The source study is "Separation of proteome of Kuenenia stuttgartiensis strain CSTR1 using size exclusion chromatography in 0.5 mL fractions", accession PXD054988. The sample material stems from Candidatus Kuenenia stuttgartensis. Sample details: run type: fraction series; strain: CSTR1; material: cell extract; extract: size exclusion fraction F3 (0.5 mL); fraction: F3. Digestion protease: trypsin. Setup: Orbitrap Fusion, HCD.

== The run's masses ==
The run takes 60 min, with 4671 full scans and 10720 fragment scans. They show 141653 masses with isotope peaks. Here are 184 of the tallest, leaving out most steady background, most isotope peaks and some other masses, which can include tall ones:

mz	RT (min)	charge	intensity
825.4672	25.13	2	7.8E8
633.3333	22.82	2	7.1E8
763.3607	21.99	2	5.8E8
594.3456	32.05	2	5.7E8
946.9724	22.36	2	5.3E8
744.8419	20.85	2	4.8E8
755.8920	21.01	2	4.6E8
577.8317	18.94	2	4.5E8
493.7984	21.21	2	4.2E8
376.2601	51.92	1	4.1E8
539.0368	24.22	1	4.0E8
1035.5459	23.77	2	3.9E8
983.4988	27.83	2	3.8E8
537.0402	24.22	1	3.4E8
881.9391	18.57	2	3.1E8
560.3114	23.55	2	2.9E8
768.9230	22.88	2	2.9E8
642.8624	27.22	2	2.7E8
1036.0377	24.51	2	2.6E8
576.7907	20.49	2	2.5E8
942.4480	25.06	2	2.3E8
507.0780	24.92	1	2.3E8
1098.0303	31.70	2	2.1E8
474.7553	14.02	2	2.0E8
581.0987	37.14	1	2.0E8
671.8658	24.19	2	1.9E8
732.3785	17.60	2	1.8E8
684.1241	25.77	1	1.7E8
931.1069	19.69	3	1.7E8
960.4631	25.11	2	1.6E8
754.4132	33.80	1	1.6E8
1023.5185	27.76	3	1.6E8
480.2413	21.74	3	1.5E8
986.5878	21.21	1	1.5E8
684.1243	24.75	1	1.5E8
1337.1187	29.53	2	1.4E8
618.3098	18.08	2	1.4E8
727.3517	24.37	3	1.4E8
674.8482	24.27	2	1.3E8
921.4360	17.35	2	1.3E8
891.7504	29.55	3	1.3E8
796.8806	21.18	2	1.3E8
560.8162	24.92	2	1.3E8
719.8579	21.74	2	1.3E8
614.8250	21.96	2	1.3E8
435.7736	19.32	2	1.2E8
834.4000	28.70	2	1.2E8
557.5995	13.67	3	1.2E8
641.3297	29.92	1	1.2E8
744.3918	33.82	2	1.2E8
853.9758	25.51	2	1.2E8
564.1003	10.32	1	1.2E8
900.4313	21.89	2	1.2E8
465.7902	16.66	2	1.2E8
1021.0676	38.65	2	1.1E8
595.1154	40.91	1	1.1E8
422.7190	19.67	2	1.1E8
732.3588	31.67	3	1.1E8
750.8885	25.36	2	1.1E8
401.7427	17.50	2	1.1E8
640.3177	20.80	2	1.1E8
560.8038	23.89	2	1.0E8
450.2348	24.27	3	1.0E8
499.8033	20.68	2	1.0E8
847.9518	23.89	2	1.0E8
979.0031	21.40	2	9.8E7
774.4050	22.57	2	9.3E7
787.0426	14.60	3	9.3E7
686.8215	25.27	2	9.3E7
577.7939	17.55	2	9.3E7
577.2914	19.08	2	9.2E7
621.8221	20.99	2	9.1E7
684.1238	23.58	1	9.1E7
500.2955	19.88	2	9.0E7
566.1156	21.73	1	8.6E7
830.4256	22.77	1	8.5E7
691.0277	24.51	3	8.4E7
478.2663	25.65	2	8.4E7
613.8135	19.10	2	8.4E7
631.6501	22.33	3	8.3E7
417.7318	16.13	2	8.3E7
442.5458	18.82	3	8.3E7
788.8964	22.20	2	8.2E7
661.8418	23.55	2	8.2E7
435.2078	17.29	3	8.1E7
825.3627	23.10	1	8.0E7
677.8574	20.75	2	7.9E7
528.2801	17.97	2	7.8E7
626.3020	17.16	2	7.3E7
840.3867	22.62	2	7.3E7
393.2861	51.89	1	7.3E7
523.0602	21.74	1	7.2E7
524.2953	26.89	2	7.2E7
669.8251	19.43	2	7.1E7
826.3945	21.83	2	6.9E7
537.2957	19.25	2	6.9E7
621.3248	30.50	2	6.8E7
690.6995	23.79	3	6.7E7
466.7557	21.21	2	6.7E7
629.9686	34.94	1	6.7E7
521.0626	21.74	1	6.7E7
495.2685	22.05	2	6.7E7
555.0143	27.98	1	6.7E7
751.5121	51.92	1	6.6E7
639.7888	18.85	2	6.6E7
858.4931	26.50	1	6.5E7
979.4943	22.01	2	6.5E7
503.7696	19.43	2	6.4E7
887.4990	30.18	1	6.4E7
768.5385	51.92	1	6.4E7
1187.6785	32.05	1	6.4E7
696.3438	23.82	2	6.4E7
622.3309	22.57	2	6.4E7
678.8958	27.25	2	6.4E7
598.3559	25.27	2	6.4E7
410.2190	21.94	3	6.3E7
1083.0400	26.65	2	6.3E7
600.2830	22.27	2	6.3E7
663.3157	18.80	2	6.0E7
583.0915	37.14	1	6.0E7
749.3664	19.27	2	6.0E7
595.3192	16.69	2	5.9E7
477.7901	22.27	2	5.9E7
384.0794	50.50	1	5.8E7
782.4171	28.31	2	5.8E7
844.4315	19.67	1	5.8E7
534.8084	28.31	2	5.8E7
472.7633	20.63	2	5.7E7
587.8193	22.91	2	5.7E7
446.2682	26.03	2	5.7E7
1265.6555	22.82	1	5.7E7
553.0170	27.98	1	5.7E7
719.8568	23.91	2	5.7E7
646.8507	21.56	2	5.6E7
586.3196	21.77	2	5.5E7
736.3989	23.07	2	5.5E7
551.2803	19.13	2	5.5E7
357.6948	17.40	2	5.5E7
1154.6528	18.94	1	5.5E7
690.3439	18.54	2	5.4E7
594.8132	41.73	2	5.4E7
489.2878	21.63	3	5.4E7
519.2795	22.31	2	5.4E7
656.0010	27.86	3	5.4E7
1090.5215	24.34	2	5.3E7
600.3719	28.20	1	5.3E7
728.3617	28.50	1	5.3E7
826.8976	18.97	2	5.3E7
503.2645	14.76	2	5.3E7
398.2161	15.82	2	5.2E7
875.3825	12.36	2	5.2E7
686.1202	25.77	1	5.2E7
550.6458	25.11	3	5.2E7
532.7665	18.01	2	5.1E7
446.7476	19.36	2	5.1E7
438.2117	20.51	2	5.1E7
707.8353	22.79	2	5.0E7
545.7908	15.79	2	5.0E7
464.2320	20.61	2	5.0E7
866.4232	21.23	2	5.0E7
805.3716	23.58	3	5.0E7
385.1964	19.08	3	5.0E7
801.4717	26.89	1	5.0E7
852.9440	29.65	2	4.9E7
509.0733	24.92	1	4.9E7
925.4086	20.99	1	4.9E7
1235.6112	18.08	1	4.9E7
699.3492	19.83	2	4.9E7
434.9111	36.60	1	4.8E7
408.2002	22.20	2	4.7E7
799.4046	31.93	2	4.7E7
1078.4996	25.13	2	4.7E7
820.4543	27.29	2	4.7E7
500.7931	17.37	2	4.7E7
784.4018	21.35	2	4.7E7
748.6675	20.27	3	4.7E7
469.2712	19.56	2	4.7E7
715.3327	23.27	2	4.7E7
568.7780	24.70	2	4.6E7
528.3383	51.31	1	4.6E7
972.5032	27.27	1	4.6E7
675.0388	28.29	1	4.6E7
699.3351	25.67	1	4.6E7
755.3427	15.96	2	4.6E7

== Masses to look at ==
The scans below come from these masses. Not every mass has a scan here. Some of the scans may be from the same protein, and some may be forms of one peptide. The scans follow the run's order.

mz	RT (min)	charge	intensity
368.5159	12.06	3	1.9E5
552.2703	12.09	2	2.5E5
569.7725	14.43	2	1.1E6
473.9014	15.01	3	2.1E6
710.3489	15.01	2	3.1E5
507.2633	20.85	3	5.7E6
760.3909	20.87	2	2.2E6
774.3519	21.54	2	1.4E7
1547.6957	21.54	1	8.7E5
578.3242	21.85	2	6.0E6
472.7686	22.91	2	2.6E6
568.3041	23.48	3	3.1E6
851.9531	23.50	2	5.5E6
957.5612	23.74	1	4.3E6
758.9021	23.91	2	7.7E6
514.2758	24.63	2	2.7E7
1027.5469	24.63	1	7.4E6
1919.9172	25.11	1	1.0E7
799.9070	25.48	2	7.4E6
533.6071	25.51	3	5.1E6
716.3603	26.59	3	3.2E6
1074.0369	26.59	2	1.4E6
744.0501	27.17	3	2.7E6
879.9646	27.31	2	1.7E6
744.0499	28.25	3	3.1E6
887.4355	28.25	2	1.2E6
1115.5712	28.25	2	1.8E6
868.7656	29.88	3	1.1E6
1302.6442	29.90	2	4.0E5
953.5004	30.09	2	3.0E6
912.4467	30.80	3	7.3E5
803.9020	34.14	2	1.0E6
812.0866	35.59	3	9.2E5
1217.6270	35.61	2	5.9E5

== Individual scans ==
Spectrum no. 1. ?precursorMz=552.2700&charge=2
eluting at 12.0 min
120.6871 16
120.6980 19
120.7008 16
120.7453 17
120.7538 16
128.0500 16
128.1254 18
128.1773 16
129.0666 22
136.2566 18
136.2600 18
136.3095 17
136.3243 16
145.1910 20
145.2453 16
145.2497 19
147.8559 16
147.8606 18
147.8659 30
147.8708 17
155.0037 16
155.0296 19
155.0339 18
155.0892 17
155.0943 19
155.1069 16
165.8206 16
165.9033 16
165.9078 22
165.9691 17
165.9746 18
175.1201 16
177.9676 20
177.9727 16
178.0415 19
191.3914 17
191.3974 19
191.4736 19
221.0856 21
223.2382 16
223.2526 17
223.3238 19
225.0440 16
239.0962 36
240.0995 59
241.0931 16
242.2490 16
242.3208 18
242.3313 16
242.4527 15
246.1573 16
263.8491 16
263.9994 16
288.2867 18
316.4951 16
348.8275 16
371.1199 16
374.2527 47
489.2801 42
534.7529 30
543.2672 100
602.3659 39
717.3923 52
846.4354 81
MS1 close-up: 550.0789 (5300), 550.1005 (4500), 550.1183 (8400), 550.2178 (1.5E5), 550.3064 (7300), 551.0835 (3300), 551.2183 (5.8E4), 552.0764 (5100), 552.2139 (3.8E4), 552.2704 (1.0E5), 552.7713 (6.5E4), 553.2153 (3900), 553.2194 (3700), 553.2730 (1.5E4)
ID: EQEDLDKAR
Reliability: high
Peak labels:
175.1201 → y1
240.0995 → b2-H2O
246.1573 → y2
374.2527 → y3
489.2801 → y4
543.2672 → p-H2O++
602.3659 → y5
717.3923 → y6
846.4354 → y7

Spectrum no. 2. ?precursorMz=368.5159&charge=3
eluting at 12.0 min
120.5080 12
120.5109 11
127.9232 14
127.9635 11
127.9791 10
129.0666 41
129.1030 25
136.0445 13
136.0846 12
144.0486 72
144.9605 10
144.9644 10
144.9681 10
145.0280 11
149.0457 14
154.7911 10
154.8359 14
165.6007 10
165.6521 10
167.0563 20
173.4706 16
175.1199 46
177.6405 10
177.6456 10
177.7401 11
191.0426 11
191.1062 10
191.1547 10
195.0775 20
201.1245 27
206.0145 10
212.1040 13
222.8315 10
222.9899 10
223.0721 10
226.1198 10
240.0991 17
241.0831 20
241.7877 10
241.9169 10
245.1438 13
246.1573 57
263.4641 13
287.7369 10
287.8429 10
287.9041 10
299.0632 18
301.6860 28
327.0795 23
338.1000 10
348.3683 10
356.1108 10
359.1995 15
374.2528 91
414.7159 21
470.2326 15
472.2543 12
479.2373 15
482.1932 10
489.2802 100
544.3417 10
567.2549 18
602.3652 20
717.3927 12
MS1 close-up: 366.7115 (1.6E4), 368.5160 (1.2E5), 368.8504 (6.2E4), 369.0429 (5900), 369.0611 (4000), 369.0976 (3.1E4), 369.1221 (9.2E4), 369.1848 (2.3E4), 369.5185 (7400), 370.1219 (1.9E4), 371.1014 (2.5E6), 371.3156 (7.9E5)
The same neutral mass as scan 1, in a different charge state and at about the same time. The peaks in common include that scan's y1, y2, y3, y4, y5 and y6.
ID: EQEDLDKAR
Reliability: high
Peak labels:
175.1199 → y1
240.0991 → b2-H2O
241.0831 → b2-NH3
245.1438 → y4++
246.1573 → y2
301.6860 → y5++
359.1995 → y6++
374.2528 → y3
414.7159 → y7-H2O++
472.2543 → y4-NH3
479.2373 → y8-NH3++
489.2802 → y4
602.3652 → y5
717.3927 → y6

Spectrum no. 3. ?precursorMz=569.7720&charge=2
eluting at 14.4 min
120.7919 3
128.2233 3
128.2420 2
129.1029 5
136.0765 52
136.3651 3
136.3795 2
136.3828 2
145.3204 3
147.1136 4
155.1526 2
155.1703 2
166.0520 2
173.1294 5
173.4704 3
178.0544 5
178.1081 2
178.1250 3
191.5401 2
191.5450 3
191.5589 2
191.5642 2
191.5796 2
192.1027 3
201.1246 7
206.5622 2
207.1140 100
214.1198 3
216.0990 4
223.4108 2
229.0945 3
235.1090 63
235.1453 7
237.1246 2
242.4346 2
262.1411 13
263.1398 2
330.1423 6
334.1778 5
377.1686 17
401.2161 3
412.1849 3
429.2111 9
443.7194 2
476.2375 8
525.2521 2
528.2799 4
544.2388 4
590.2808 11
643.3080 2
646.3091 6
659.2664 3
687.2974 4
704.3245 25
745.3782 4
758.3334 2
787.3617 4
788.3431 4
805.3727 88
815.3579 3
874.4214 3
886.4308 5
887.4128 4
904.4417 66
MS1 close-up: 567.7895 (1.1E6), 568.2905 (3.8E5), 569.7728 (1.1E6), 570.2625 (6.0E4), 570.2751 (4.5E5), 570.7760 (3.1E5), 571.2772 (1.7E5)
ID: AYVTNNVDDK
Reliability: high
Peak labels:
129.1029 → y1-H2O
136.0765 → imm. Y
147.1136 → y1
173.1294 → int VT-CO
201.1246 → int VT
207.1140 → a2
214.1198 → int NV
216.0990 → int TN
229.0945 → int NN
235.1090 → b2
235.1453 → int YV-CO
262.1411 → y2
263.1398 → int YV
330.1423 → int TNN
334.1778 → b3
377.1686 → y3
429.2111 → int VTNN
443.7194 → y8-H2O++
476.2375 → y4
525.2521 → y9-H2O++
590.2808 → y5
687.2974 → y6-NH3
704.3245 → y6
787.3617 → y7-H2O
788.3431 → y7-NH3
805.3727 → y7
886.4308 → y8-H2O
887.4128 → y8-NH3
904.4417 → y8

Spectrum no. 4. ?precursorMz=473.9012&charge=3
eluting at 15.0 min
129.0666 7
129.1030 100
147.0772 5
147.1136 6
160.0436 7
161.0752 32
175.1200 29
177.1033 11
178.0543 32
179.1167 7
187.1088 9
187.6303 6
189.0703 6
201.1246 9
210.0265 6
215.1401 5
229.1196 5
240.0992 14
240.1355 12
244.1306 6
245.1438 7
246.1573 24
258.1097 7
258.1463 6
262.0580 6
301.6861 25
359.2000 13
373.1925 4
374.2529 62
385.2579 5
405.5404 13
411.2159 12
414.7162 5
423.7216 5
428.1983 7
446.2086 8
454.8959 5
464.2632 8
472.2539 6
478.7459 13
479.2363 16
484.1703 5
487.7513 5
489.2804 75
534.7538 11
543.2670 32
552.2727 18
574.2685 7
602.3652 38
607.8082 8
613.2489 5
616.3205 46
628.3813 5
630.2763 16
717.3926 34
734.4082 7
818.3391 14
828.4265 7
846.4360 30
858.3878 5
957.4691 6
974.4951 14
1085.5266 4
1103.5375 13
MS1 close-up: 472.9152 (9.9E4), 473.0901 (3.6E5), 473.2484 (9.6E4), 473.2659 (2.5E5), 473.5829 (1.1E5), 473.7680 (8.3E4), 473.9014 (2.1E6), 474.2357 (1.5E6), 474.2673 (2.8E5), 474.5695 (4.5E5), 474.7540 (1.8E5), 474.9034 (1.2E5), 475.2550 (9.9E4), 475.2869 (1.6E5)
Compared with scan 2, the neutral mass is about 316.16 Da heavier. Shared peaks include scan 2's y2, y3, y4, y4++, y5, y5++, y6 and y6++.
ID: GMKEQEDLDKAR
Reliability: high
Peak labels:
161.0752 → a2
175.1200 → y1
179.1167 → y3-NH3++
187.6303 → y3++
189.0703 → b2
201.1246 → int DL-CO
229.1196 → int DL
240.0992 → int EQ-H2O
240.1355 → int KE-H2O
244.1306 → int DK
245.1438 → y4++
246.1573 → y2
258.1097 → int EQ
258.1463 → int KE
301.6861 → y5++
359.2000 → y6++
374.2529 → y3
411.2159 → y10+++
414.7162 → y7-H2O++
423.7216 → y7++
428.1983 → b4-H2O
446.2086 → b4
454.8959 → y11+++
472.2539 → y4-NH3
478.7459 → y8-H2O++
479.2363 → y8-NH3++
487.7513 → y8++
489.2804 → y4
543.2670 → y9-H2O++
552.2727 → y9++
574.2685 → b5
602.3652 → y5
607.8082 → y10-NH3++
616.3205 → y10++
717.3926 → y6
818.3391 → b7
828.4265 → y7-H2O
846.4360 → y7
957.4691 → y8-NH3
974.4951 → y8
1085.5266 → y9-H2O
1103.5375 → y9

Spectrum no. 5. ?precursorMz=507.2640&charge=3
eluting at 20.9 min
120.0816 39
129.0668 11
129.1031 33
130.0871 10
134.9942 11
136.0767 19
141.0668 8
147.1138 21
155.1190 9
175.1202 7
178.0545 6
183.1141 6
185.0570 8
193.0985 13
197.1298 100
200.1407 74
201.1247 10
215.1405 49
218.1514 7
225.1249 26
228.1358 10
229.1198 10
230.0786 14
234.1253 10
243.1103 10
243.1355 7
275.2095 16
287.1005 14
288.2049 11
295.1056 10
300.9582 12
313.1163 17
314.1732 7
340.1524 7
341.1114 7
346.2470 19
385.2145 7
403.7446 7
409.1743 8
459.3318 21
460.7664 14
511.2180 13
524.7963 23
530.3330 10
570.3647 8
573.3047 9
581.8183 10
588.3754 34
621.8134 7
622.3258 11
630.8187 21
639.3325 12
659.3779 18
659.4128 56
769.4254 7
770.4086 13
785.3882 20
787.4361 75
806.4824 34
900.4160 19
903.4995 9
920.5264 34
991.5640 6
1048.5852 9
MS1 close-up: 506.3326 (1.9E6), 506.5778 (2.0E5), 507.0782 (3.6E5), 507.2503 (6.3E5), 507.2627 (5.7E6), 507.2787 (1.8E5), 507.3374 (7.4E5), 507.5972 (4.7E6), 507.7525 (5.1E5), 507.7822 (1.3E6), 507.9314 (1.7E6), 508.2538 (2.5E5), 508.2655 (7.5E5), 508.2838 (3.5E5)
ID: ELDNGANFAELAKK
Reliability: high
Peak labels:
120.0816 → imm. F
129.0668 → int GA
129.1031 → y1-H2O
130.0871 → y1-NH3
147.1138 → y1
200.1407 → int AK
201.1247 → int LD-CO
215.1405 → a2
225.1249 → b2-H2O
229.1198 → int LD
230.0786 → int DN
243.1103 → int NGA
243.1355 → b2
275.2095 → y2
287.1005 → int DNG
314.1732 → int AEL
340.1524 → b3-H2O
346.2470 → y3
403.7446 → y7++
459.3318 → y4
460.7664 → y8++
511.2180 → b5-H2O
524.7963 → y10++
570.3647 → y5-H2O
573.3047 → y11-NH3++
581.8183 → y11++
588.3754 → y5
630.8187 → y12-NH3++
639.3325 → y12++
659.4128 → y6
806.4824 → y7
903.4995 → y8-NH3
920.5264 → y8
991.5640 → y9
1048.5852 → y10

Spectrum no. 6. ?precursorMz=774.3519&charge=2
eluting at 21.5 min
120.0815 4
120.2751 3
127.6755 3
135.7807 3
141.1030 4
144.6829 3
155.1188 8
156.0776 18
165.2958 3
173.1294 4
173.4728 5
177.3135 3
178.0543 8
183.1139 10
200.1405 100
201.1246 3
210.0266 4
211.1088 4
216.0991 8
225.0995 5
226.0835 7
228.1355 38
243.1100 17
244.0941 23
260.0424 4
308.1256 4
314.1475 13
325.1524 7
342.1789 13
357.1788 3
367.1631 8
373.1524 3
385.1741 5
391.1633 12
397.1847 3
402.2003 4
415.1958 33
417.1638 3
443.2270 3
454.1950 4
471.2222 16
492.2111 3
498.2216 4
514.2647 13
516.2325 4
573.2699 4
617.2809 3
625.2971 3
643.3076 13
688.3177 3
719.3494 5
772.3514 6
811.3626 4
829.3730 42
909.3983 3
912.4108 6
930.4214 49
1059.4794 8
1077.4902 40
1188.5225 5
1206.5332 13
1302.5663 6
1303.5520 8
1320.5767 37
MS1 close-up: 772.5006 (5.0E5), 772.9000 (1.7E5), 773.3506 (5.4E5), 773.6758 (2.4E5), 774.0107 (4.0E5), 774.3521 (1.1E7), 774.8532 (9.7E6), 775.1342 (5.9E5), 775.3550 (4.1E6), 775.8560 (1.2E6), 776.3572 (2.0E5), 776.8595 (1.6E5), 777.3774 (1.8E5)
ID: NINEFTGEEVTASH
Reliability: high
Peak labels:
120.0815 → imm. F
156.0776 → y1
173.1294 → int VT-CO
183.1139 → int VT-H2O
200.1405 → a2
201.1246 → int VT
211.1088 → b2-NH3
216.0991 → int NE-CO
225.0995 → y2-H2O
226.0835 → int NE-H2O
228.1355 → b2
243.1100 → y2
244.0941 → int NE
314.1475 → y3
325.1524 → b3-NH3
342.1789 → b3
357.1788 → int INE
373.1524 → int NEF-H2O
391.1633 → int NEF
397.1847 → y4-H2O
415.1958 → y4
417.1638 → int TGEE
443.2270 → a4
454.1950 → b4-NH3
471.2222 → b4
492.2111 → int NEFT
514.2647 → y5
625.2971 → y6-H2O
643.3076 → y6
772.3514 → y7
811.3626 → y8-H2O
829.3730 → y8
912.4108 → y9-H2O
930.4214 → y9
1059.4794 → y10-H2O
1077.4902 → y10
1188.5225 → y11-H2O
1206.5332 → y11
1302.5663 → y12-H2O
1303.5520 → y12-NH3
1320.5767 → y12

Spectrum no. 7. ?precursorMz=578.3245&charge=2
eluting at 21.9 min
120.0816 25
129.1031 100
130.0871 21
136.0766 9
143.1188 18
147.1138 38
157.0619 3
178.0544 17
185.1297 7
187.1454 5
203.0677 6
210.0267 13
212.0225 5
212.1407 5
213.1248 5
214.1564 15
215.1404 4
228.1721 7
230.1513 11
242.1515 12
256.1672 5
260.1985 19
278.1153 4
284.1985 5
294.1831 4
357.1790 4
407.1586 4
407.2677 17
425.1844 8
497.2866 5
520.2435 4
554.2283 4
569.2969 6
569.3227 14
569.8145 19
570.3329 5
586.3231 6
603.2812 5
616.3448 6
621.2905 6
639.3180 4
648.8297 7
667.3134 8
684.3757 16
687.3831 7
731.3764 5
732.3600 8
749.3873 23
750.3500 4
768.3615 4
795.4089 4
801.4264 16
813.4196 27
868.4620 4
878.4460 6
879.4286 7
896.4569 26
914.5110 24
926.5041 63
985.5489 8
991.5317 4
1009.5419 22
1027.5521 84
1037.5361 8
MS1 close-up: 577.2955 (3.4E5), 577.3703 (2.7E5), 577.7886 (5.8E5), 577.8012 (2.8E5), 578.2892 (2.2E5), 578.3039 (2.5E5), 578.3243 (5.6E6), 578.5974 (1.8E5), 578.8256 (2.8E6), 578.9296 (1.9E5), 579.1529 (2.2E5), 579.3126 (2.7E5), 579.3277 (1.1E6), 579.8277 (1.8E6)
ID: KTLENYFIK
Reliability: high
Peak labels:
120.0816 → imm. F
129.1031 → y1-H2O
130.0871 → y1-NH3
136.0766 → imm. Y
147.1138 → y1
187.1454 → int TL-CO
212.1407 → b2-H2O
213.1248 → b2-NH3
215.1404 → int TL
230.1513 → b2
260.1985 → y2
278.1153 → int NY
357.1790 → int LEN
407.1586 → int ENY
407.2677 → y3
425.1844 → int NYF
520.2435 → int LENY
554.2283 → int ENYF
569.2969 → b5-NH3
569.3227 → p-H2O++
569.8145 → p-NH3++
570.3329 → y4
586.3231 → b5
684.3757 → y5
731.3764 → b6-H2O
732.3600 → b6-NH3
749.3873 → b6
795.4089 → y6-H2O
813.4196 → y6
868.4620 → a7
878.4460 → b7-H2O
879.4286 → b7-NH3
896.4569 → b7
926.5041 → y7
991.5317 → b8-H2O
1009.5419 → b8
1027.5521 → y8

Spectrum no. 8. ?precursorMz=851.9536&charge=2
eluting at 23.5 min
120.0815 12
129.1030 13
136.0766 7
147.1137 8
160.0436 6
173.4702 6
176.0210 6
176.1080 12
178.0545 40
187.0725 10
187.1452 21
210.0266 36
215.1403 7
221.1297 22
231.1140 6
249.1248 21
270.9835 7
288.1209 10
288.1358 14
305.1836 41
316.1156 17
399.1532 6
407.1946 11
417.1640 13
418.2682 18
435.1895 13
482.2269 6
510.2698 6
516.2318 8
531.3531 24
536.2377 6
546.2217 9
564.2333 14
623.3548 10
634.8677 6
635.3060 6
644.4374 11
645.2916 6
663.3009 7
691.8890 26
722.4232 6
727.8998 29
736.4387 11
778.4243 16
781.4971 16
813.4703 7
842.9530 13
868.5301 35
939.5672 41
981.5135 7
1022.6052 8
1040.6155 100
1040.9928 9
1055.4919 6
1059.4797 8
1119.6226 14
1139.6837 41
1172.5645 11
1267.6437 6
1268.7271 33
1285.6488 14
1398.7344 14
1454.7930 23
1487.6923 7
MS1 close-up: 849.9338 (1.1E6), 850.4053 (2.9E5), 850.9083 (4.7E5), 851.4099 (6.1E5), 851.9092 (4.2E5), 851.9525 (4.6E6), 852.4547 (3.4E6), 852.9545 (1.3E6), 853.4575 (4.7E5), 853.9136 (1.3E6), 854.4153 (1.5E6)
ID: FTGEEVTASHILIGTK
Reliability: high
Peak labels:
120.0815 → imm. F
129.1030 → y1-H2O
147.1137 → y1
187.0725 → int GE
221.1297 → a2
231.1140 → b2-H2O
249.1248 → b2
288.1209 → int TGE
288.1358 → b3-H2O
305.1836 → y3
316.1156 → int GEE
407.1946 → a4
417.1640 → int TGEE
418.2682 → y4
435.1895 → b4
531.3531 → y5
536.2377 → a5
546.2217 → b5-H2O
564.2333 → b5
634.8677 → y12++
635.3060 → a6
644.4374 → y6
645.2916 → b6-H2O
663.3009 → b6
727.8998 → y14++
778.4243 → y15++
781.4971 → y7
842.9530 → p-H2O++
868.5301 → y8
939.5672 → y9
1022.6052 → y10-H2O
1040.6155 → y10
1059.4797 → b10
1139.6837 → y11
1172.5645 → b11
1267.6437 → b12-H2O
1268.7271 → y12
1285.6488 → b12
1398.7344 → b13
1454.7930 → y14

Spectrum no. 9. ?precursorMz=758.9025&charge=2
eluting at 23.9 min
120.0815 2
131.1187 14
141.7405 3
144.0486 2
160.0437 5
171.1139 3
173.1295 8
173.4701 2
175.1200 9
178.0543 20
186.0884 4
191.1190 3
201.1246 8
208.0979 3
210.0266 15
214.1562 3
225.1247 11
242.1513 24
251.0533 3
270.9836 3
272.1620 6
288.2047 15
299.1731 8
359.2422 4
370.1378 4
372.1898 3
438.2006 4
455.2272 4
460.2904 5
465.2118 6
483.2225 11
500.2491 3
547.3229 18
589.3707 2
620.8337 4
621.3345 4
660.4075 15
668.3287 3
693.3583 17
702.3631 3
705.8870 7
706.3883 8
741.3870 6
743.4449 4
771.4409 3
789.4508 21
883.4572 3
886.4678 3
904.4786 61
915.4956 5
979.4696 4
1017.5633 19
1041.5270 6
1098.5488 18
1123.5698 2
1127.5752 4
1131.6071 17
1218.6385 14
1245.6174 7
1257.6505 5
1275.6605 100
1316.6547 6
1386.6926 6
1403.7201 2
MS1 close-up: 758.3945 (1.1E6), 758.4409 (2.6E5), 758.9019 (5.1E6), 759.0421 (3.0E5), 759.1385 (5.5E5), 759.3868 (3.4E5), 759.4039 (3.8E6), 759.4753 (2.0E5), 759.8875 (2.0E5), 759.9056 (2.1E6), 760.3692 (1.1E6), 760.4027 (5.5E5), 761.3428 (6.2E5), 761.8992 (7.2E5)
ID: IQGSNIDELSTAIR
Reliability: high
Peak labels:
173.1295 → int LS-CO
175.1200 → y1
186.0884 → int QG
201.1246 → int LS
214.1562 → a2
225.1247 → b2-NH3
242.1513 → b2
288.2047 → y2
299.1731 → b3
359.2422 → y3
372.1898 → int GSNI
460.2904 → y4
483.2225 → b5-NH3
500.2491 → b5
547.3229 → y5
660.4075 → y6
693.3583 → y13-H2O++
702.3631 → y13++
771.4409 → y7-H2O
789.4508 → y7
886.4678 → y8-H2O
904.4786 → y8
1017.5633 → y9
1131.6071 → y10
1218.6385 → y11
1257.6505 → y12-H2O
1275.6605 → y12
1386.6926 → y13-NH3
1403.7201 → y13

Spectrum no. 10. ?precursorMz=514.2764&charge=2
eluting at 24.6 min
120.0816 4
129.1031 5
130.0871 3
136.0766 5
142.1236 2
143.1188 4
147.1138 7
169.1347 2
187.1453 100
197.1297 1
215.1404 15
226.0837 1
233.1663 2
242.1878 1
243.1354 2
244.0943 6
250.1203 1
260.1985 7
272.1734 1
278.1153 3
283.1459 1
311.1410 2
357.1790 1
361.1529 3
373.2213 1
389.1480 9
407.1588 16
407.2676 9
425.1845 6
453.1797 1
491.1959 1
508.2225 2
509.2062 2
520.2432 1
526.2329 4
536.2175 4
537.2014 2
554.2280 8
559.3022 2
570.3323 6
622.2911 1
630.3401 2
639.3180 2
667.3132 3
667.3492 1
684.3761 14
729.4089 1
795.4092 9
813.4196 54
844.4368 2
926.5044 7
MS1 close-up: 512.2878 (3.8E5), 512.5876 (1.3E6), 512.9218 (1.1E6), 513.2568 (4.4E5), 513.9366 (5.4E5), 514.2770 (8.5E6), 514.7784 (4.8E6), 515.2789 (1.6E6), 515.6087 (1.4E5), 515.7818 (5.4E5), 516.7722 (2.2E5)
Compared with scan 7, the neutral mass is about 128.10 Da lighter. Shared peaks include scan 7's y1, y2, y3, y4, y5, y6 and y7.
ID: TLENYFIK
Reliability: high
Peak labels:
120.0816 → imm. F
129.1031 → y1-H2O
130.0871 → y1-NH3
136.0766 → imm. Y
147.1138 → y1
187.1453 → a2
197.1297 → b2-H2O
215.1404 → b2
226.0837 → int EN-H2O
242.1878 → y2-H2O
243.1354 → int LE
244.0943 → int EN
250.1203 → int NY-CO
260.1985 → y2
278.1153 → int NY
283.1459 → int YF-CO
311.1410 → int YF
357.1790 → int LEN
389.1480 → int ENY-H2O
407.1588 → int ENY
407.2676 → y3
425.1845 → int NYF
520.2432 → int LENY
554.2280 → int ENYF
570.3323 → y4
667.3492 → y5-NH3
684.3761 → y5
795.4092 → y6-H2O
813.4196 → y6
926.5044 → y7
Apparently also in the isolation window: VGYTFKDVAWTPR/3 at m/z 513.94, with y2 272.1734, y3 373.2213, y4 559.3022, y5 630.3401, y6 729.4089, y7 844.4368

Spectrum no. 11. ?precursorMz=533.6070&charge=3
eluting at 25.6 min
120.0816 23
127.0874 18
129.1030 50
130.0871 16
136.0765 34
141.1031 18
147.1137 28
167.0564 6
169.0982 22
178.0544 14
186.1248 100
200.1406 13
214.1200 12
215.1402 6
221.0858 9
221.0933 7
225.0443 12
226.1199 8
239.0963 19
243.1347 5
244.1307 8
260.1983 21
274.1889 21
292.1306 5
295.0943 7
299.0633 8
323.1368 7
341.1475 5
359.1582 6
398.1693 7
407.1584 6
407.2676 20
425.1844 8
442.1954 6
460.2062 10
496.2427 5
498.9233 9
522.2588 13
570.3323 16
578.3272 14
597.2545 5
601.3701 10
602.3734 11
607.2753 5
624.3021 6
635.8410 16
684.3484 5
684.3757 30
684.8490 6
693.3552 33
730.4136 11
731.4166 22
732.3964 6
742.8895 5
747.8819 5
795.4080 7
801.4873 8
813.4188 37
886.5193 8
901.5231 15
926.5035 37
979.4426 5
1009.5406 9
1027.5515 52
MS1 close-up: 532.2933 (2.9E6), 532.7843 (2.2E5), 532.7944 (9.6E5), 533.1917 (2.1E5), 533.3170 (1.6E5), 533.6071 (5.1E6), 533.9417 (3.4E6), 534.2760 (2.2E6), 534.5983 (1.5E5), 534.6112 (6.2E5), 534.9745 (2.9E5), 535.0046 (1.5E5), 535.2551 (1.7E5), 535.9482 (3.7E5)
Relative to scan 7, this peptide measures about 443.16 Da heavier. Shared peaks include that scan's y1, y2, y3, y4, y5, y6, y7 and y8.
ID: NVDDKTLENYFIK
Reliability: high
Peak labels:
120.0816 → imm. F
129.1030 → y1-H2O
130.0871 → y1-NH3
136.0765 → imm. Y
147.1137 → y1
186.1248 → a2
214.1200 → b2
215.1402 → int TL
243.1347 → int LE
244.1307 → int DK
260.1983 → y2
359.1582 → int DDK
407.1584 → int ENY
407.2676 → y3
425.1844 → int NYF
460.2062 → int DDKT
570.3323 → y4
578.3272 → y9++
635.8410 → y10++
684.3484 → y11-H2O++
684.3757 → y5
684.8490 → y11-H2O++ 13C
693.3552 → y11++
742.8895 → y12++
795.4080 → y6-H2O
813.4188 → y6
926.5035 → y7
1009.5406 → y8-H2O
1027.5515 → y8

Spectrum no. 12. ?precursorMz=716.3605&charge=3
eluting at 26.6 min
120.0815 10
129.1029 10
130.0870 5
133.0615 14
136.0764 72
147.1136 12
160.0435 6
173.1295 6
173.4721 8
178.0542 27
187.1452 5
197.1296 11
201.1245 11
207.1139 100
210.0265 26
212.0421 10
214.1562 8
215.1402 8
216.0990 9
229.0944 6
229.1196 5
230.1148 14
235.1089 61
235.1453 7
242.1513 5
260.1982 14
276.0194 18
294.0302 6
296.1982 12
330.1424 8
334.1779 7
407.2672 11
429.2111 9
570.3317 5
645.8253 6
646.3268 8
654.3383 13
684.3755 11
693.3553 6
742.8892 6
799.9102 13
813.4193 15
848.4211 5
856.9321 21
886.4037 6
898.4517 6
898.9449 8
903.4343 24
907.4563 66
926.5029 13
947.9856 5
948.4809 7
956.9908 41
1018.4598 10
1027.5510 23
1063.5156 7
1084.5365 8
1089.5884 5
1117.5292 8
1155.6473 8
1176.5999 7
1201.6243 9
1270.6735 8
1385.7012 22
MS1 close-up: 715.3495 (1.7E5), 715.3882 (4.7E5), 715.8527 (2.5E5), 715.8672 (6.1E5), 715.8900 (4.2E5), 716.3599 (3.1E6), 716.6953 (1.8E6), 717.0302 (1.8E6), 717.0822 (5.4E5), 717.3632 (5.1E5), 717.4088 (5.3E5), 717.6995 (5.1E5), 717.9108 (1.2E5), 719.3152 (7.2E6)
Against scan 11, the neutral mass is about 548.26 Da heavier. The peaks in common include that scan's y3, y4, y5, y6, y7, y8, y11++ and y12++.
ID: AYVTNNVDDKTLENYFIK
Reliability: high
Peak labels:
120.0815 → imm. F
129.1029 → y1-H2O
130.0870 → y1-NH3
136.0764 → imm. Y
147.1136 → y1
173.1295 → int VT-CO
187.1452 → int TL-CO
197.1296 → int TL-H2O
201.1245 → int VT
207.1139 → a2
215.1402 → int TL
216.0990 → int TN
229.0944 → int NN
235.1089 → b2
260.1982 → y2
330.1424 → int TNN
334.1779 → b3
407.2672 → y3
429.2111 → int VTNN
570.3317 → y4
684.3755 → y5
693.3553 → y11++
742.8892 → y12++
799.9102 → y13++
813.4193 → y6
848.4211 → y14-NH3++
856.9321 → y14++
898.4517 → y15-H2O++
898.9449 → y15-NH3++
907.4563 → y15++
926.5029 → y7
947.9856 → y16-H2O++
948.4809 → y16-NH3++
956.9908 → y16++
1027.5510 → y8
1155.6473 → y9
1270.6735 → y10
1385.7012 → y11

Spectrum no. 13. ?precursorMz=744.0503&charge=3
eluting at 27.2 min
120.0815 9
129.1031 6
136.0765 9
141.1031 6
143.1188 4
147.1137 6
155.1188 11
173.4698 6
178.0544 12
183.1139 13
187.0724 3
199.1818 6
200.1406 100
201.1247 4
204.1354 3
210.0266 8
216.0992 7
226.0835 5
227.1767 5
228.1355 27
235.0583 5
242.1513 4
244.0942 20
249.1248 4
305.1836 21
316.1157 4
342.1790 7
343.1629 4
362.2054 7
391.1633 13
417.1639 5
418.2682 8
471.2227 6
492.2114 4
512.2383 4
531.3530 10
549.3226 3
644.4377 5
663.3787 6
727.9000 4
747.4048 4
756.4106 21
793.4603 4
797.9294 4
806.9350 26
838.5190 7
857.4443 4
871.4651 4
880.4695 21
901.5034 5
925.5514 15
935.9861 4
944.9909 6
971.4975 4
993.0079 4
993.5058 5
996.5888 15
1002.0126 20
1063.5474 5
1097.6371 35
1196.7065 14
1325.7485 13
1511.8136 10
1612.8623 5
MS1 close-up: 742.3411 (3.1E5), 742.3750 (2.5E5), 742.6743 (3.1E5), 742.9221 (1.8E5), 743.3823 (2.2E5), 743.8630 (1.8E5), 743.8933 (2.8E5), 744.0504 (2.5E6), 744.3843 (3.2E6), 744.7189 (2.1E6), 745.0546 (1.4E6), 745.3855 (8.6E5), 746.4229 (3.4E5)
Relative to scan 8, the neutral mass is about 527.24 Da heavier. Recurring here: scan 8's y1, y3, y4, y5 and y6.
ID: NINEFTGEEVTASH(cam)ILIGTK
Reliability: fairly high
Peak labels:
120.0815 → imm. F
129.1031 → y1-H2O
147.1137 → y1
187.0724 → int GE
199.1818 → int IL-CO
200.1406 → a2
201.1247 → y4-NH3++
216.0992 → int NE-CO
226.0835 → int NE-H2O
227.1767 → int IL
228.1355 → b2
244.0942 → int NE
249.1248 → int FT
305.1836 → y3
316.1157 → int GEE
342.1790 → b3
391.1633 → int NEF
417.1639 → int TGEE
418.2682 → y4
471.2227 → b4
492.2114 → int NEFT
531.3530 → y5
549.3226 → y10++
644.4377 → y6
663.3787 → y12++
727.9000 → y13++
747.4048 → y14-H2O++
756.4106 → y14++
797.9294 → y15-H2O++
806.9350 → y15++
838.5190 → y7
871.4651 → y16-H2O++
880.4695 → y16++
925.5514 → y8
935.9861 → y17-H2O++
944.9909 → y17++
993.0079 → y18-H2O++
993.5058 → y18-NH3++
996.5888 → y9
1002.0126 → y18++
1097.6371 → y10
1196.7065 → y11
1325.7485 → y12
1511.8136 → y14
1612.8623 → y15

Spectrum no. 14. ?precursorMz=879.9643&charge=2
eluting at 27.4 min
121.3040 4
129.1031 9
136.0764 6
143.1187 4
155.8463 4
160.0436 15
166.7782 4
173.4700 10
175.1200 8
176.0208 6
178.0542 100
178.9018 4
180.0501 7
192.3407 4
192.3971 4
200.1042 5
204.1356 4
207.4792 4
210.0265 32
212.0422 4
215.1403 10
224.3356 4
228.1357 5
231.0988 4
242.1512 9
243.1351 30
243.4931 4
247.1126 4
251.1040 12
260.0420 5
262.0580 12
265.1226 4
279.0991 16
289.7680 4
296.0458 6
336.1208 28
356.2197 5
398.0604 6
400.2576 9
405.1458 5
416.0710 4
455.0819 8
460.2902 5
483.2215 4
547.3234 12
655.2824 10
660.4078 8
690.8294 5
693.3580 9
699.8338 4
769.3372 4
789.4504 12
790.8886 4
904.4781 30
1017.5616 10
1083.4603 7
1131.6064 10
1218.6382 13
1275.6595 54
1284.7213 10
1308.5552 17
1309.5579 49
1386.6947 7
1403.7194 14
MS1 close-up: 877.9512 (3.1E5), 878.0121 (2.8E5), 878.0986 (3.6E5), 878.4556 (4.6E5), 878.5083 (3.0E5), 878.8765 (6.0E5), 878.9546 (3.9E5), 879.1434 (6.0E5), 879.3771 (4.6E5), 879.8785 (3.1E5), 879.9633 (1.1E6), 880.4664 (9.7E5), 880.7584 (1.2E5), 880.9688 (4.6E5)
Compared with scan 9, this peptide measures about 242.12 Da heavier. The peaks in common include that scan's y6, y7, y8, y9, y10, y11, y12 and y13.
ID: LEIQGSNIDELSTAIR
Reliability: high
Peak labels:
175.1200 → y1
215.1403 → a2
243.1351 → b2
356.2197 → b3
460.2902 → y4
547.3234 → y5
660.4078 → y6
693.3580 → y13-H2O++
789.4504 → y7
904.4781 → y8
1017.5616 → y9
1131.6064 → y10
1218.6382 → y11
1275.6595 → y12
1386.6947 → y13-NH3
1403.7194 → y13

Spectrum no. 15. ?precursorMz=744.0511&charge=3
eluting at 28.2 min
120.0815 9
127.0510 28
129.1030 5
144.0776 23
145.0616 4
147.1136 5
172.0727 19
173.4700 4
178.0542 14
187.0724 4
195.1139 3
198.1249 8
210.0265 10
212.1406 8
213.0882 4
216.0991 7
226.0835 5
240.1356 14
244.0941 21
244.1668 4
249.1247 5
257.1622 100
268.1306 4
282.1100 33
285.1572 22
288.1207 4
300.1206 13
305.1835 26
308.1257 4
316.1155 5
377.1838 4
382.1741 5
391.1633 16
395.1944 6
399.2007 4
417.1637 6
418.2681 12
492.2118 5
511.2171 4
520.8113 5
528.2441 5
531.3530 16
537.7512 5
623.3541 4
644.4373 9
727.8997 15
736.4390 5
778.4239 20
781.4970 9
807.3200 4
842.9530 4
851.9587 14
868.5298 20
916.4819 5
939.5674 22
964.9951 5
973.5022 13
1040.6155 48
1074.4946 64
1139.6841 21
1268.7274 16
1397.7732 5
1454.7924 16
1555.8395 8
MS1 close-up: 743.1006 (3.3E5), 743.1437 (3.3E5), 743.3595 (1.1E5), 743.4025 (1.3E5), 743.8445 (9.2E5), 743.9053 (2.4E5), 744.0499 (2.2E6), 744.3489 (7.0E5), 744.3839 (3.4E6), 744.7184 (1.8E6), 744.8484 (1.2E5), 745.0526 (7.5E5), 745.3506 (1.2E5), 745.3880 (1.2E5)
The same precursor as scan 13. A modification may sit on another residue here, which would move the fragments between the two sites. The peaks in common include that scan's y1, y3, y4, y5 and y6.
ID: (cam)-NINEFTGEEVTASHILIGTK
Reliability: medium
Peak labels:
120.0815 → imm. F
129.1030 → y1-H2O
144.0776 → a1
147.1136 → y1
172.0727 → b1
187.0724 → int GE
216.0991 → int NE-CO
226.0835 → int NE-H2O
244.0941 → int NE
249.1247 → int FT
257.1622 → a2
268.1306 → b2-NH3
285.1572 → b2
288.1207 → int TGE
305.1835 → y3
316.1155 → int GEE
382.1741 → b3-NH3
391.1633 → int NEF
399.2007 → b3
417.1637 → int TGEE
418.2681 → y4
492.2118 → int NEFT
511.2171 → b4-NH3
520.8113 → y10++
528.2441 → b4
531.3530 → y5
644.4373 → y6
727.8997 → y14++
778.4239 → y15++
781.4970 → y7
842.9530 → y16-H2O++
851.9587 → y16++
868.5298 → y8
916.4819 → y17++
939.5674 → y9
964.9951 → y18-NH3++
973.5022 → y18++
1040.6155 → y10
1139.6841 → y11
1268.7274 → y12
1397.7732 → y13
1454.7924 → y14
1555.8395 → y15

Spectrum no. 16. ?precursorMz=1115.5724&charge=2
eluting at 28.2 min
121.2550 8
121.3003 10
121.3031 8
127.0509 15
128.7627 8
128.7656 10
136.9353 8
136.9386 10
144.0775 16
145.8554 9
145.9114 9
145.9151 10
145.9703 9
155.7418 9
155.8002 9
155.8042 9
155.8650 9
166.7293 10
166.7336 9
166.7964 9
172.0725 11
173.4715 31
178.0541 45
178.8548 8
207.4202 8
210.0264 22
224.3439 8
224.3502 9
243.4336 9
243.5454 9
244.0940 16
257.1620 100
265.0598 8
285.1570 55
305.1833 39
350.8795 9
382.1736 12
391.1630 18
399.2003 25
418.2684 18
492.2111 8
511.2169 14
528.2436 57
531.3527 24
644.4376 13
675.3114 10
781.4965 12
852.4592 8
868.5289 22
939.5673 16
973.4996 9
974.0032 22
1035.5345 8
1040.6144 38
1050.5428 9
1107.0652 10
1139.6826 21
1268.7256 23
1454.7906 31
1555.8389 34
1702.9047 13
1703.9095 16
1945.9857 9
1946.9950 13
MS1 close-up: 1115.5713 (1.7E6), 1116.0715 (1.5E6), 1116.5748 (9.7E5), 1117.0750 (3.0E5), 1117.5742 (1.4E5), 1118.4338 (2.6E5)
The same neutral mass as scan 13, in a different charge state. A modification may sit on another residue here, which would move the fragments between the two sites. Recurring here: that scan's y3, y4, y5 and y6.
ID: (cam)-NINEFTGEEVTASHILIGTK
Reliability: fairly high
Peak labels:
144.0775 → a1
172.0725 → b1
244.0940 → int NE
257.1620 → a2
285.1570 → b2
305.1833 → y3
382.1736 → b3-NH3
391.1630 → int NEF
399.2003 → b3
418.2684 → y4
492.2111 → int NEFT
511.2169 → b4-NH3
528.2436 → b4
531.3527 → y5
644.4376 → y6
675.3114 → b5
781.4965 → y7
868.5289 → y8
939.5673 → y9
973.4996 → y18++
1040.6144 → y10
1107.0652 → p-NH3++
1139.6826 → y11
1268.7256 → y12
1454.7906 → y14
1555.8389 → y15
1702.9047 → y16
1703.9095 → y16 13C
1945.9857 → y18
1946.9950 → y18 13C

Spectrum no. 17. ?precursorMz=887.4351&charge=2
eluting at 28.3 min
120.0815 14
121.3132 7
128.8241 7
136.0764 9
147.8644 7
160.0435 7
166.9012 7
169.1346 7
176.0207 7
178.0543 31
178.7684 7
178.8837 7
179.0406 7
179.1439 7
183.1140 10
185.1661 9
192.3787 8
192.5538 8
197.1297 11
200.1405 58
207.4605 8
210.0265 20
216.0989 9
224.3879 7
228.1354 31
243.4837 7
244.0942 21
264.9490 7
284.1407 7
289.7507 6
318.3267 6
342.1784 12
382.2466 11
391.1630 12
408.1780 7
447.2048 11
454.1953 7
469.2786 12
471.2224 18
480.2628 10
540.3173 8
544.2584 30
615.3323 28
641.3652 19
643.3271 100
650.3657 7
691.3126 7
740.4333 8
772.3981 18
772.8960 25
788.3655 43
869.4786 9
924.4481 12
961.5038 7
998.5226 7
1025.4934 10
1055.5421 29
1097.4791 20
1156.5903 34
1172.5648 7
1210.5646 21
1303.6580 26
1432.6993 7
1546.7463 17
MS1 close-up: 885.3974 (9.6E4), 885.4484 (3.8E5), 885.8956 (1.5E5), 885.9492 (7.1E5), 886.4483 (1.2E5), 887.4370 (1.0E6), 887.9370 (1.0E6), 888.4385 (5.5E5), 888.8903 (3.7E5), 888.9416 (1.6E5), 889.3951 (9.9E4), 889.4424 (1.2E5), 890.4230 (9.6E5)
Relative to scan 6, this peptide measures about 226.17 Da heavier. Recurring here: that scan's b2, b3 and b4. Moved by the same mass: scan 6's y1 to 382.2466 (y3 here), y2 to 469.2786 (y4 here), y3 to 540.3173 (y5 here), y4 to 641.3652 (y6 here), y5 to 740.4333 (y7 here).
ID: NINEFTGEEVTASHIL
Reliability: high
Peak labels:
120.0815 → imm. F
200.1405 → a2
216.0989 → int NE-CO
228.1354 → b2
244.0942 → int NE
342.1784 → b3
382.2466 → y3
391.1630 → int NEF
454.1953 → b4-NH3
469.2786 → y4
471.2224 → b4
540.3173 → y5
641.3652 → y6
643.3271 → y12-H2O++
740.4333 → y7
869.4786 → y8
998.5226 → y9
1055.5421 → y10
1156.5903 → y11
1303.6580 → y12
1432.6993 → y13
1546.7463 → y14

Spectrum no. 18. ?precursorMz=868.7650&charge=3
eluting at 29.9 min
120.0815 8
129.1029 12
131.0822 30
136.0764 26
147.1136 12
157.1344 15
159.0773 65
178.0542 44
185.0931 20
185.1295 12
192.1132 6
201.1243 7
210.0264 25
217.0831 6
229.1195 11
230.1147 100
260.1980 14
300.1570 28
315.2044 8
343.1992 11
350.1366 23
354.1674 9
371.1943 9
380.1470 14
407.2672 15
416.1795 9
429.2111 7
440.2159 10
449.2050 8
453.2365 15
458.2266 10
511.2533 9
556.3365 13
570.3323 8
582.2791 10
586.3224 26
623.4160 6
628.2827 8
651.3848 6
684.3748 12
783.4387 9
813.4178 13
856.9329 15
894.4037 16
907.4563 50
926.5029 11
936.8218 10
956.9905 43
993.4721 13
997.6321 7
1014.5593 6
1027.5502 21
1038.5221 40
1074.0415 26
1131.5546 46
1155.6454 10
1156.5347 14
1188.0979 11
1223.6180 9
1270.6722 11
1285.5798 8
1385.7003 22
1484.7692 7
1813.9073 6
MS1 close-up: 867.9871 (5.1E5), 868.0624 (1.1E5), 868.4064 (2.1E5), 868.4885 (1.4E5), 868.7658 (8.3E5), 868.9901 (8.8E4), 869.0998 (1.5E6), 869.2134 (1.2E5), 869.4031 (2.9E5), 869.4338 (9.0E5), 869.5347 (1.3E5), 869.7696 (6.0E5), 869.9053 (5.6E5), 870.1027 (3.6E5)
Against scan 12, the neutral mass is about 457.21 Da heavier. Shared peaks include that scan's y7, y8, y9, y10, y11, y14++, y15++ and y16++.
ID: SAALDAYVTNNVDDKTLENYFIK
Reliability: high
Peak labels:
120.0815 → imm. F
129.1029 → y1-H2O
131.0822 → a2
136.0764 → imm. Y
147.1136 → y1
157.1344 → int AL-CO
159.0773 → b2
185.1295 → int AL
201.1243 → int VT
229.1195 → int LD
230.1147 → b3
260.1980 → y2
300.1570 → int ALD
315.2044 → a4
343.1992 → b4
350.1366 → int DAY
371.1943 → int AALD
407.2672 → y3
429.2111 → int VTNN
440.2159 → b5-H2O
449.2050 → int DAYV
458.2266 → b5
511.2533 → b6-H2O
570.3323 → y4
684.3748 → y5
813.4178 → y6
856.9329 → y14++
907.4563 → y15++
926.5029 → y7
956.9905 → y16++
1027.5502 → y8
1038.5221 → y17++
1074.0415 → y18++
1131.5546 → y19++
1155.6454 → y9
1188.0979 → y20++
1223.6180 → y21++
1270.6722 → y10
1385.7003 → y11
1484.7692 → y12
1813.9073 → y15

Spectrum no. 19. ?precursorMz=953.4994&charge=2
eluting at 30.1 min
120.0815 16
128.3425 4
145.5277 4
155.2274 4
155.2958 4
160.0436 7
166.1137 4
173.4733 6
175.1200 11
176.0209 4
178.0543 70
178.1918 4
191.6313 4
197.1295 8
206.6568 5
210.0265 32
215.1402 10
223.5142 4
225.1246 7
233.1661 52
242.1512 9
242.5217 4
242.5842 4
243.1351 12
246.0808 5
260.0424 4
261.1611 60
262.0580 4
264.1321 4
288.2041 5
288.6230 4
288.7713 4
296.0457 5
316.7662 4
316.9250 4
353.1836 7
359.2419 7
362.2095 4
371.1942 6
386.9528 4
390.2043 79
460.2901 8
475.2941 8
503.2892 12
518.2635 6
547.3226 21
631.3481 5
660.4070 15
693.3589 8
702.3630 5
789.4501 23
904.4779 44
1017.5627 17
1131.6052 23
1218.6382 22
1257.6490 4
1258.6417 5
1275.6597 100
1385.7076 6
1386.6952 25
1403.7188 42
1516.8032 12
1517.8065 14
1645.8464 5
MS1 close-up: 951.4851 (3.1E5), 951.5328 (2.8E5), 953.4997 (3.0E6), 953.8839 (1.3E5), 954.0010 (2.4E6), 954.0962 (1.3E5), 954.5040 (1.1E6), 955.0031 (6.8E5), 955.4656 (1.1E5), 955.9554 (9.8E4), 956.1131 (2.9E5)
Against scan 14, this peptide measures about 147.07 Da heavier. Recurring here: that scan's y6, y7, y8, y9, y10, y11, y12 and y13. Moved by the same mass: scan 14's b2 to 390.2043 (b3 here), b3 to 503.2892 (b4 here).
ID: FLEIQGSNIDELSTAIR
Reliability: high
Peak labels:
120.0815 → imm. F
175.1200 → y1
215.1402 → int LE-CO
225.1246 → int LE-H2O
233.1661 → a2
242.1512 → int IQ
243.1351 → int LE
261.1611 → b2
288.2041 → y2
353.1836 → int EIQ-H2O
359.2419 → y3
362.2095 → a3
371.1942 → int EIQ
390.2043 → b3
460.2901 → y4
475.2941 → a4
503.2892 → b4
547.3226 → y5
631.3481 → b5
660.4070 → y6
693.3589 → y13-H2O++
702.3630 → y13++
789.4501 → y7
904.4779 → y8
1017.5627 → y9
1131.6052 → y10
1218.6382 → y11
1257.6490 → y12-H2O
1258.6417 → y12-NH3
1275.6597 → y12
1385.7076 → y13-H2O
1386.6952 → y13-NH3
1403.7188 → y13
1516.8032 → y14
1517.8065 → y14 13C
1645.8464 → y15

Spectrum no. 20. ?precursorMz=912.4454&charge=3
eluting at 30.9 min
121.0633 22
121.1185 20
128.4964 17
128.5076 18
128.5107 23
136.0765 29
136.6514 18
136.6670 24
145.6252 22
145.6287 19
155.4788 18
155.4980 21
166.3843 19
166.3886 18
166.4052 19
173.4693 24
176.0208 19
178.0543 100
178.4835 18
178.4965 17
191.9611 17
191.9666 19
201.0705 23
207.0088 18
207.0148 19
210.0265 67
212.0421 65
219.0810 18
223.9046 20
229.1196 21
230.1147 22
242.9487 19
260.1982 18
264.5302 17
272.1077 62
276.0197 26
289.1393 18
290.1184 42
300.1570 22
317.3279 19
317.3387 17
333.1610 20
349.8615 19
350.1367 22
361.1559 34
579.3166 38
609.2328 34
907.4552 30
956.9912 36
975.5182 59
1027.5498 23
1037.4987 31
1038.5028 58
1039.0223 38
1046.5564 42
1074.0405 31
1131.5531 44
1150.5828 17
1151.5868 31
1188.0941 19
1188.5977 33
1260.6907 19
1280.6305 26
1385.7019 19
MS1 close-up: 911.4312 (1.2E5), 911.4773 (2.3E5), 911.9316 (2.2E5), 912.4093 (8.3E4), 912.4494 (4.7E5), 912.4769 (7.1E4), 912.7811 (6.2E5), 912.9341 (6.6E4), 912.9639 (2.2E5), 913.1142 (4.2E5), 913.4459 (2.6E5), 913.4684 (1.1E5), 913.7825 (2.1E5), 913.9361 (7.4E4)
Against scan 18, the neutral mass is about 131.04 Da heavier. Recurring here: scan 18's y2, y8, y11, y15++, y16++, y18++, y19++ and y20++. Moved by the same mass: scan 18's b2 to 290.1184 (b3 here), b3 to 361.1559 (b4 here).
ID: MSAALDAYVTNNVDDKTLENYFIK
Reliability: fairly high
Peak labels:
136.0765 → imm. Y
201.0705 → b2-H2O
219.0810 → b2
230.1147 → int SAA
260.1982 → y2
272.1077 → b3-H2O
290.1184 → b3
300.1570 → int ALD
333.1610 → a4
350.1367 → int DAY
361.1559 → b4
907.4552 → y15++
956.9912 → y16++
1027.5498 → y8
1074.0405 → y18++
1131.5531 → y19++
1188.0941 → y20++
1188.5977 → y20++ 13C
1385.7019 → y11

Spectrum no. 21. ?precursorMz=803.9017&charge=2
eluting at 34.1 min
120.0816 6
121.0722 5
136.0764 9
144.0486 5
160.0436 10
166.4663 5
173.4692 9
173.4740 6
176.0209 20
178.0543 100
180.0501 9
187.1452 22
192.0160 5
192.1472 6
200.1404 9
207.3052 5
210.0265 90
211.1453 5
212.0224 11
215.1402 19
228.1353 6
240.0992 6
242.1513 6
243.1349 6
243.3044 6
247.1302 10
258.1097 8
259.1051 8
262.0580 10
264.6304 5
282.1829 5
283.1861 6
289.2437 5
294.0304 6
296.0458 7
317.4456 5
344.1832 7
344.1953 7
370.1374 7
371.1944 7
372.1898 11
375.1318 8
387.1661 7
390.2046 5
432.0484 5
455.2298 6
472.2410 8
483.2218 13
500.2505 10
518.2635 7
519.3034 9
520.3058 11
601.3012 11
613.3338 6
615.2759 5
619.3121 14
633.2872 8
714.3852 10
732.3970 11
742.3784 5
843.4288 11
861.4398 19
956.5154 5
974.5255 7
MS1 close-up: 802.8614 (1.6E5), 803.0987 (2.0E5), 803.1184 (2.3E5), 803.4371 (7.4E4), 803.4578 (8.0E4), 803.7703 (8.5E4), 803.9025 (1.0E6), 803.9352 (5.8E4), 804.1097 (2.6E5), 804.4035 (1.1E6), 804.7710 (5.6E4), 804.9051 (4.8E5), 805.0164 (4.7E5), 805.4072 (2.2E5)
ID: TLEQFLEIQGSNID
Reliability: high
Peak labels:
120.0816 → imm. F
187.1452 → a2
215.1402 → b2
247.1302 → y2
259.1051 → int GSN
344.1832 → b3
371.1944 → int LEQ
372.1898 → int GSNI
387.1661 → int QGSN
390.2046 → int FLE
472.2410 → b4
518.2635 → int LEQF
601.3012 → b5-H2O
615.2759 → y6-H2O
619.3121 → b5
633.2872 → y6
714.3852 → b6-H2O
732.3970 → b6
843.4288 → b7-H2O
861.4398 → b7
956.5154 → b8-H2O
974.5255 → b8

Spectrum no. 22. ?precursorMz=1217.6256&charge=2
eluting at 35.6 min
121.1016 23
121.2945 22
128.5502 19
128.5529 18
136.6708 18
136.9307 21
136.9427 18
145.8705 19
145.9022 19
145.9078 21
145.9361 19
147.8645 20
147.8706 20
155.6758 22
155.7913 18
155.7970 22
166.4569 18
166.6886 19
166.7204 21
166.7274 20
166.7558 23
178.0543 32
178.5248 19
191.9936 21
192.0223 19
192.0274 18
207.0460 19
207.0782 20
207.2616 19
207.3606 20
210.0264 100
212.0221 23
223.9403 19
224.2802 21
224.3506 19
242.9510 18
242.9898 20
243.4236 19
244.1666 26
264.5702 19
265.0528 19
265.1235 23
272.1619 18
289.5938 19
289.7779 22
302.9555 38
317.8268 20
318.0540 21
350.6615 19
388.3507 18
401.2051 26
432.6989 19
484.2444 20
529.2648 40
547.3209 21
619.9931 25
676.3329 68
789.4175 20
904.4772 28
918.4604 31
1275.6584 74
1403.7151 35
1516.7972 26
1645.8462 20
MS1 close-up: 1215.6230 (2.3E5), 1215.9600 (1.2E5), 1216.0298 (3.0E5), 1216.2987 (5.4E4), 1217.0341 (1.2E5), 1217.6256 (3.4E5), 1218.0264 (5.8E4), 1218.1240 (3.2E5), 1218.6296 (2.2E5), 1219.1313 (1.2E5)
Relative to scan 19, the neutral mass is about 528.25 Da heavier. Shared peaks include that scan's y5, y8, y12, y13, y14 and y15. Moved by the same mass: that scan's b2 to 789.4175 (b6 here), b3 to 918.4604 (b7 here).
ID: (cam)-TLEQFLEIQGSNIDELSTAIR
Reliability: medium
Peak labels:
244.1666 → a2
272.1619 → b2
401.2051 → b3
529.2648 → b4
547.3209 → y5
676.3329 → b5
789.4175 → b6
904.4772 → y8
918.4604 → b7
1275.6584 → y12
1403.7151 → y13
1516.7972 → y14
1645.8462 → y15

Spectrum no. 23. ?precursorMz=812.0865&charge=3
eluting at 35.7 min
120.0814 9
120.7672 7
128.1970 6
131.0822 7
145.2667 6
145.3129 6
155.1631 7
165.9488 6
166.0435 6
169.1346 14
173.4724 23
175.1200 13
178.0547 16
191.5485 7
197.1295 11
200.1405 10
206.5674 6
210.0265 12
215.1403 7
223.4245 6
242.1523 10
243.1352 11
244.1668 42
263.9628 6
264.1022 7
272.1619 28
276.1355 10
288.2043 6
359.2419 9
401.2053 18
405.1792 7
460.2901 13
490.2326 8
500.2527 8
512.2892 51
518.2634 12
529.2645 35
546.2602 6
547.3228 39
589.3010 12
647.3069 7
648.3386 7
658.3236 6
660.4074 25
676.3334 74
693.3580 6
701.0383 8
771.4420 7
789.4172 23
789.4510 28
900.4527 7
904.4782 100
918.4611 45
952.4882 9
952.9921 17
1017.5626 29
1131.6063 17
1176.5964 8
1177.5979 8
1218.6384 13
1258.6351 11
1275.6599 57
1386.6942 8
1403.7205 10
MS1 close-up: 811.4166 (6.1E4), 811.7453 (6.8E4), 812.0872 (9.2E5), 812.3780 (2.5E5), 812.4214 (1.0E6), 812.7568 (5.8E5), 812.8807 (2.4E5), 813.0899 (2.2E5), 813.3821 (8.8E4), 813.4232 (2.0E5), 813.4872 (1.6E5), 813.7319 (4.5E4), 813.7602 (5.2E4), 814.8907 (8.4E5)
Against scan 19, the neutral mass is about 528.25 Da heavier. Recurring here: that scan's y6, y7, y8, y9, y10, y11, y12 and y13. Moved by the same mass: that scan's b2 to 789.4172 (b6 here), b3 to 918.4611 (b7 here).
ID: (cam)-TLEQFLEIQGSNIDELSTAIR
Reliability: medium
Peak labels:
120.0814 → imm. F
131.0822 → a1
175.1200 → y1
215.1403 → int LE-CO
242.1523 → int IQ
243.1352 → int LE
244.1668 → a2
272.1619 → b2
276.1355 → int QF
288.2043 → y2
359.2419 → y3
401.2053 → b3
405.1792 → int EQF
460.2901 → y4
518.2634 → int LEQF
529.2645 → b4
547.3228 → y5
648.3386 → a5
658.3236 → b5-H2O
660.4074 → y6
676.3334 → b5
693.3580 → y13-H2O++
771.4420 → y7-H2O
789.4172 → b6
789.4510 → y7
900.4527 → b7-H2O
904.4782 → y8
918.4611 → b7
1017.5626 → y9
1131.6063 → y10
1218.6384 → y11
1258.6351 → y12-NH3
1275.6599 → y12
1386.6942 → y13-NH3
1403.7205 → y13

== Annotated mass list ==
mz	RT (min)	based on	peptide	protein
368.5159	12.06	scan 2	EQEDLDKAR	PpiC domain-containing protein (Q1Q1H0)
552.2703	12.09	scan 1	EQEDLDKAR	PpiC domain-containing protein (Q1Q1H0)
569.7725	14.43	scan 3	AYVTNNVDDK	PpiC domain-containing protein (Q1Q1H0)
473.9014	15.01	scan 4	GMKEQEDLDKAR	PpiC domain-containing protein (Q1Q1H0)
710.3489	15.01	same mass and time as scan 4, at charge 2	GMKEQEDLDKAR	PpiC domain-containing protein (Q1Q1H0)
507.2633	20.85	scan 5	ELDNGANFAELAKK	PpiC domain-containing protein (Q1Q1H0)
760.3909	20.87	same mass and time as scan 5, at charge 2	ELDNGANFAELAKK	PpiC domain-containing protein (Q1Q1H0)
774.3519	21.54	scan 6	NINEFTGEEVTASH	PpiC domain-containing protein (Q1Q1H0)
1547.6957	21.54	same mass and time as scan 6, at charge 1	NINEFTGEEVTASH	PpiC domain-containing protein (Q1Q1H0)
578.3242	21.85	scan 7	KTLENYFIK	PpiC domain-containing protein (Q1Q1H0)
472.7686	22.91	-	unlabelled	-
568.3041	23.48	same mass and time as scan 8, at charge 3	FTGEEVTASHILIGTK	PpiC domain-containing protein (Q1Q1H0)
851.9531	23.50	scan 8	FTGEEVTASHILIGTK	PpiC domain-containing protein (Q1Q1H0)
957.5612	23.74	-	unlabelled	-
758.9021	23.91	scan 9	IQGSNIDELSTAIR	PpiC domain-containing protein (Q1Q1H0)
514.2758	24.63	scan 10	TLENYFIK	PpiC domain-containing protein (Q1Q1H0)
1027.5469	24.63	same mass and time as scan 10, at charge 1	TLENYFIK	PpiC domain-containing protein (Q1Q1H0)
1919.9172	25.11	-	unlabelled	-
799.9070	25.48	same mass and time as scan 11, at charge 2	NVDDKTLENYFIK	PpiC domain-containing protein (Q1Q1H0)
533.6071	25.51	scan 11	NVDDKTLENYFIK	PpiC domain-containing protein (Q1Q1H0)
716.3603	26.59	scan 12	AYVTNNVDDKTLENYFIK	PpiC domain-containing protein (Q1Q1H0)
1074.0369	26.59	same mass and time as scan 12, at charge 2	AYVTNNVDDKTLENYFIK	PpiC domain-containing protein (Q1Q1H0)
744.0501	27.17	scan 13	NINEFTGEEVTASH(cam)ILIGTK	PpiC domain-containing protein (Q1Q1H0)
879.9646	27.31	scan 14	LEIQGSNIDELSTAIR	PpiC domain-containing protein (Q1Q1H0)
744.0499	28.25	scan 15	(cam)-NINEFTGEEVTASHILIGTK (uncertain)	PpiC domain-containing protein (Q1Q1H0), if the peptide is right
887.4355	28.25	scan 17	NINEFTGEEVTASHIL	PpiC domain-containing protein (Q1Q1H0)
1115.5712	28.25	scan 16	(cam)-NINEFTGEEVTASHILIGTK	PpiC domain-containing protein (Q1Q1H0)
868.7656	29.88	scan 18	SAALDAYVTNNVDDKTLENYFIK	PpiC domain-containing protein (Q1Q1H0)
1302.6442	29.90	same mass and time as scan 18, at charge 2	SAALDAYVTNNVDDKTLENYFIK	PpiC domain-containing protein (Q1Q1H0)
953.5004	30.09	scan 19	FLEIQGSNIDELSTAIR	PpiC domain-containing protein (Q1Q1H0)
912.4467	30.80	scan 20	MSAALDAYVTNNVDDKTLENYFIK	PpiC domain-containing protein (Q1Q1H0)
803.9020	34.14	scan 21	TLEQFLEIQGSNID	PpiC domain-containing protein (Q1Q1H0)
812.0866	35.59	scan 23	(cam)-TLEQFLEIQGSNIDELSTAIR (uncertain)	PpiC domain-containing protein (Q1Q1H0), if the peptide is right
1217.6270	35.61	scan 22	(cam)-TLEQFLEIQGSNIDELSTAIR (uncertain)	PpiC domain-containing protein (Q1Q1H0), if the peptide is right

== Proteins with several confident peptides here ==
- Scans 1, 2, 3, 4, 5, 6, 7, 8, 9, 10, 11, 12, 13, 14, 16, 17, 18, 19, 20 and 21: 18 peptides of PpiC domain-containing protein (kuste3099, Q1Q1H0, Kuenenia stuttgartiensis). These scans cover residues 228-304 and 313-326 of its 424 residues. Scans 15, 22 and 23 may belong here too.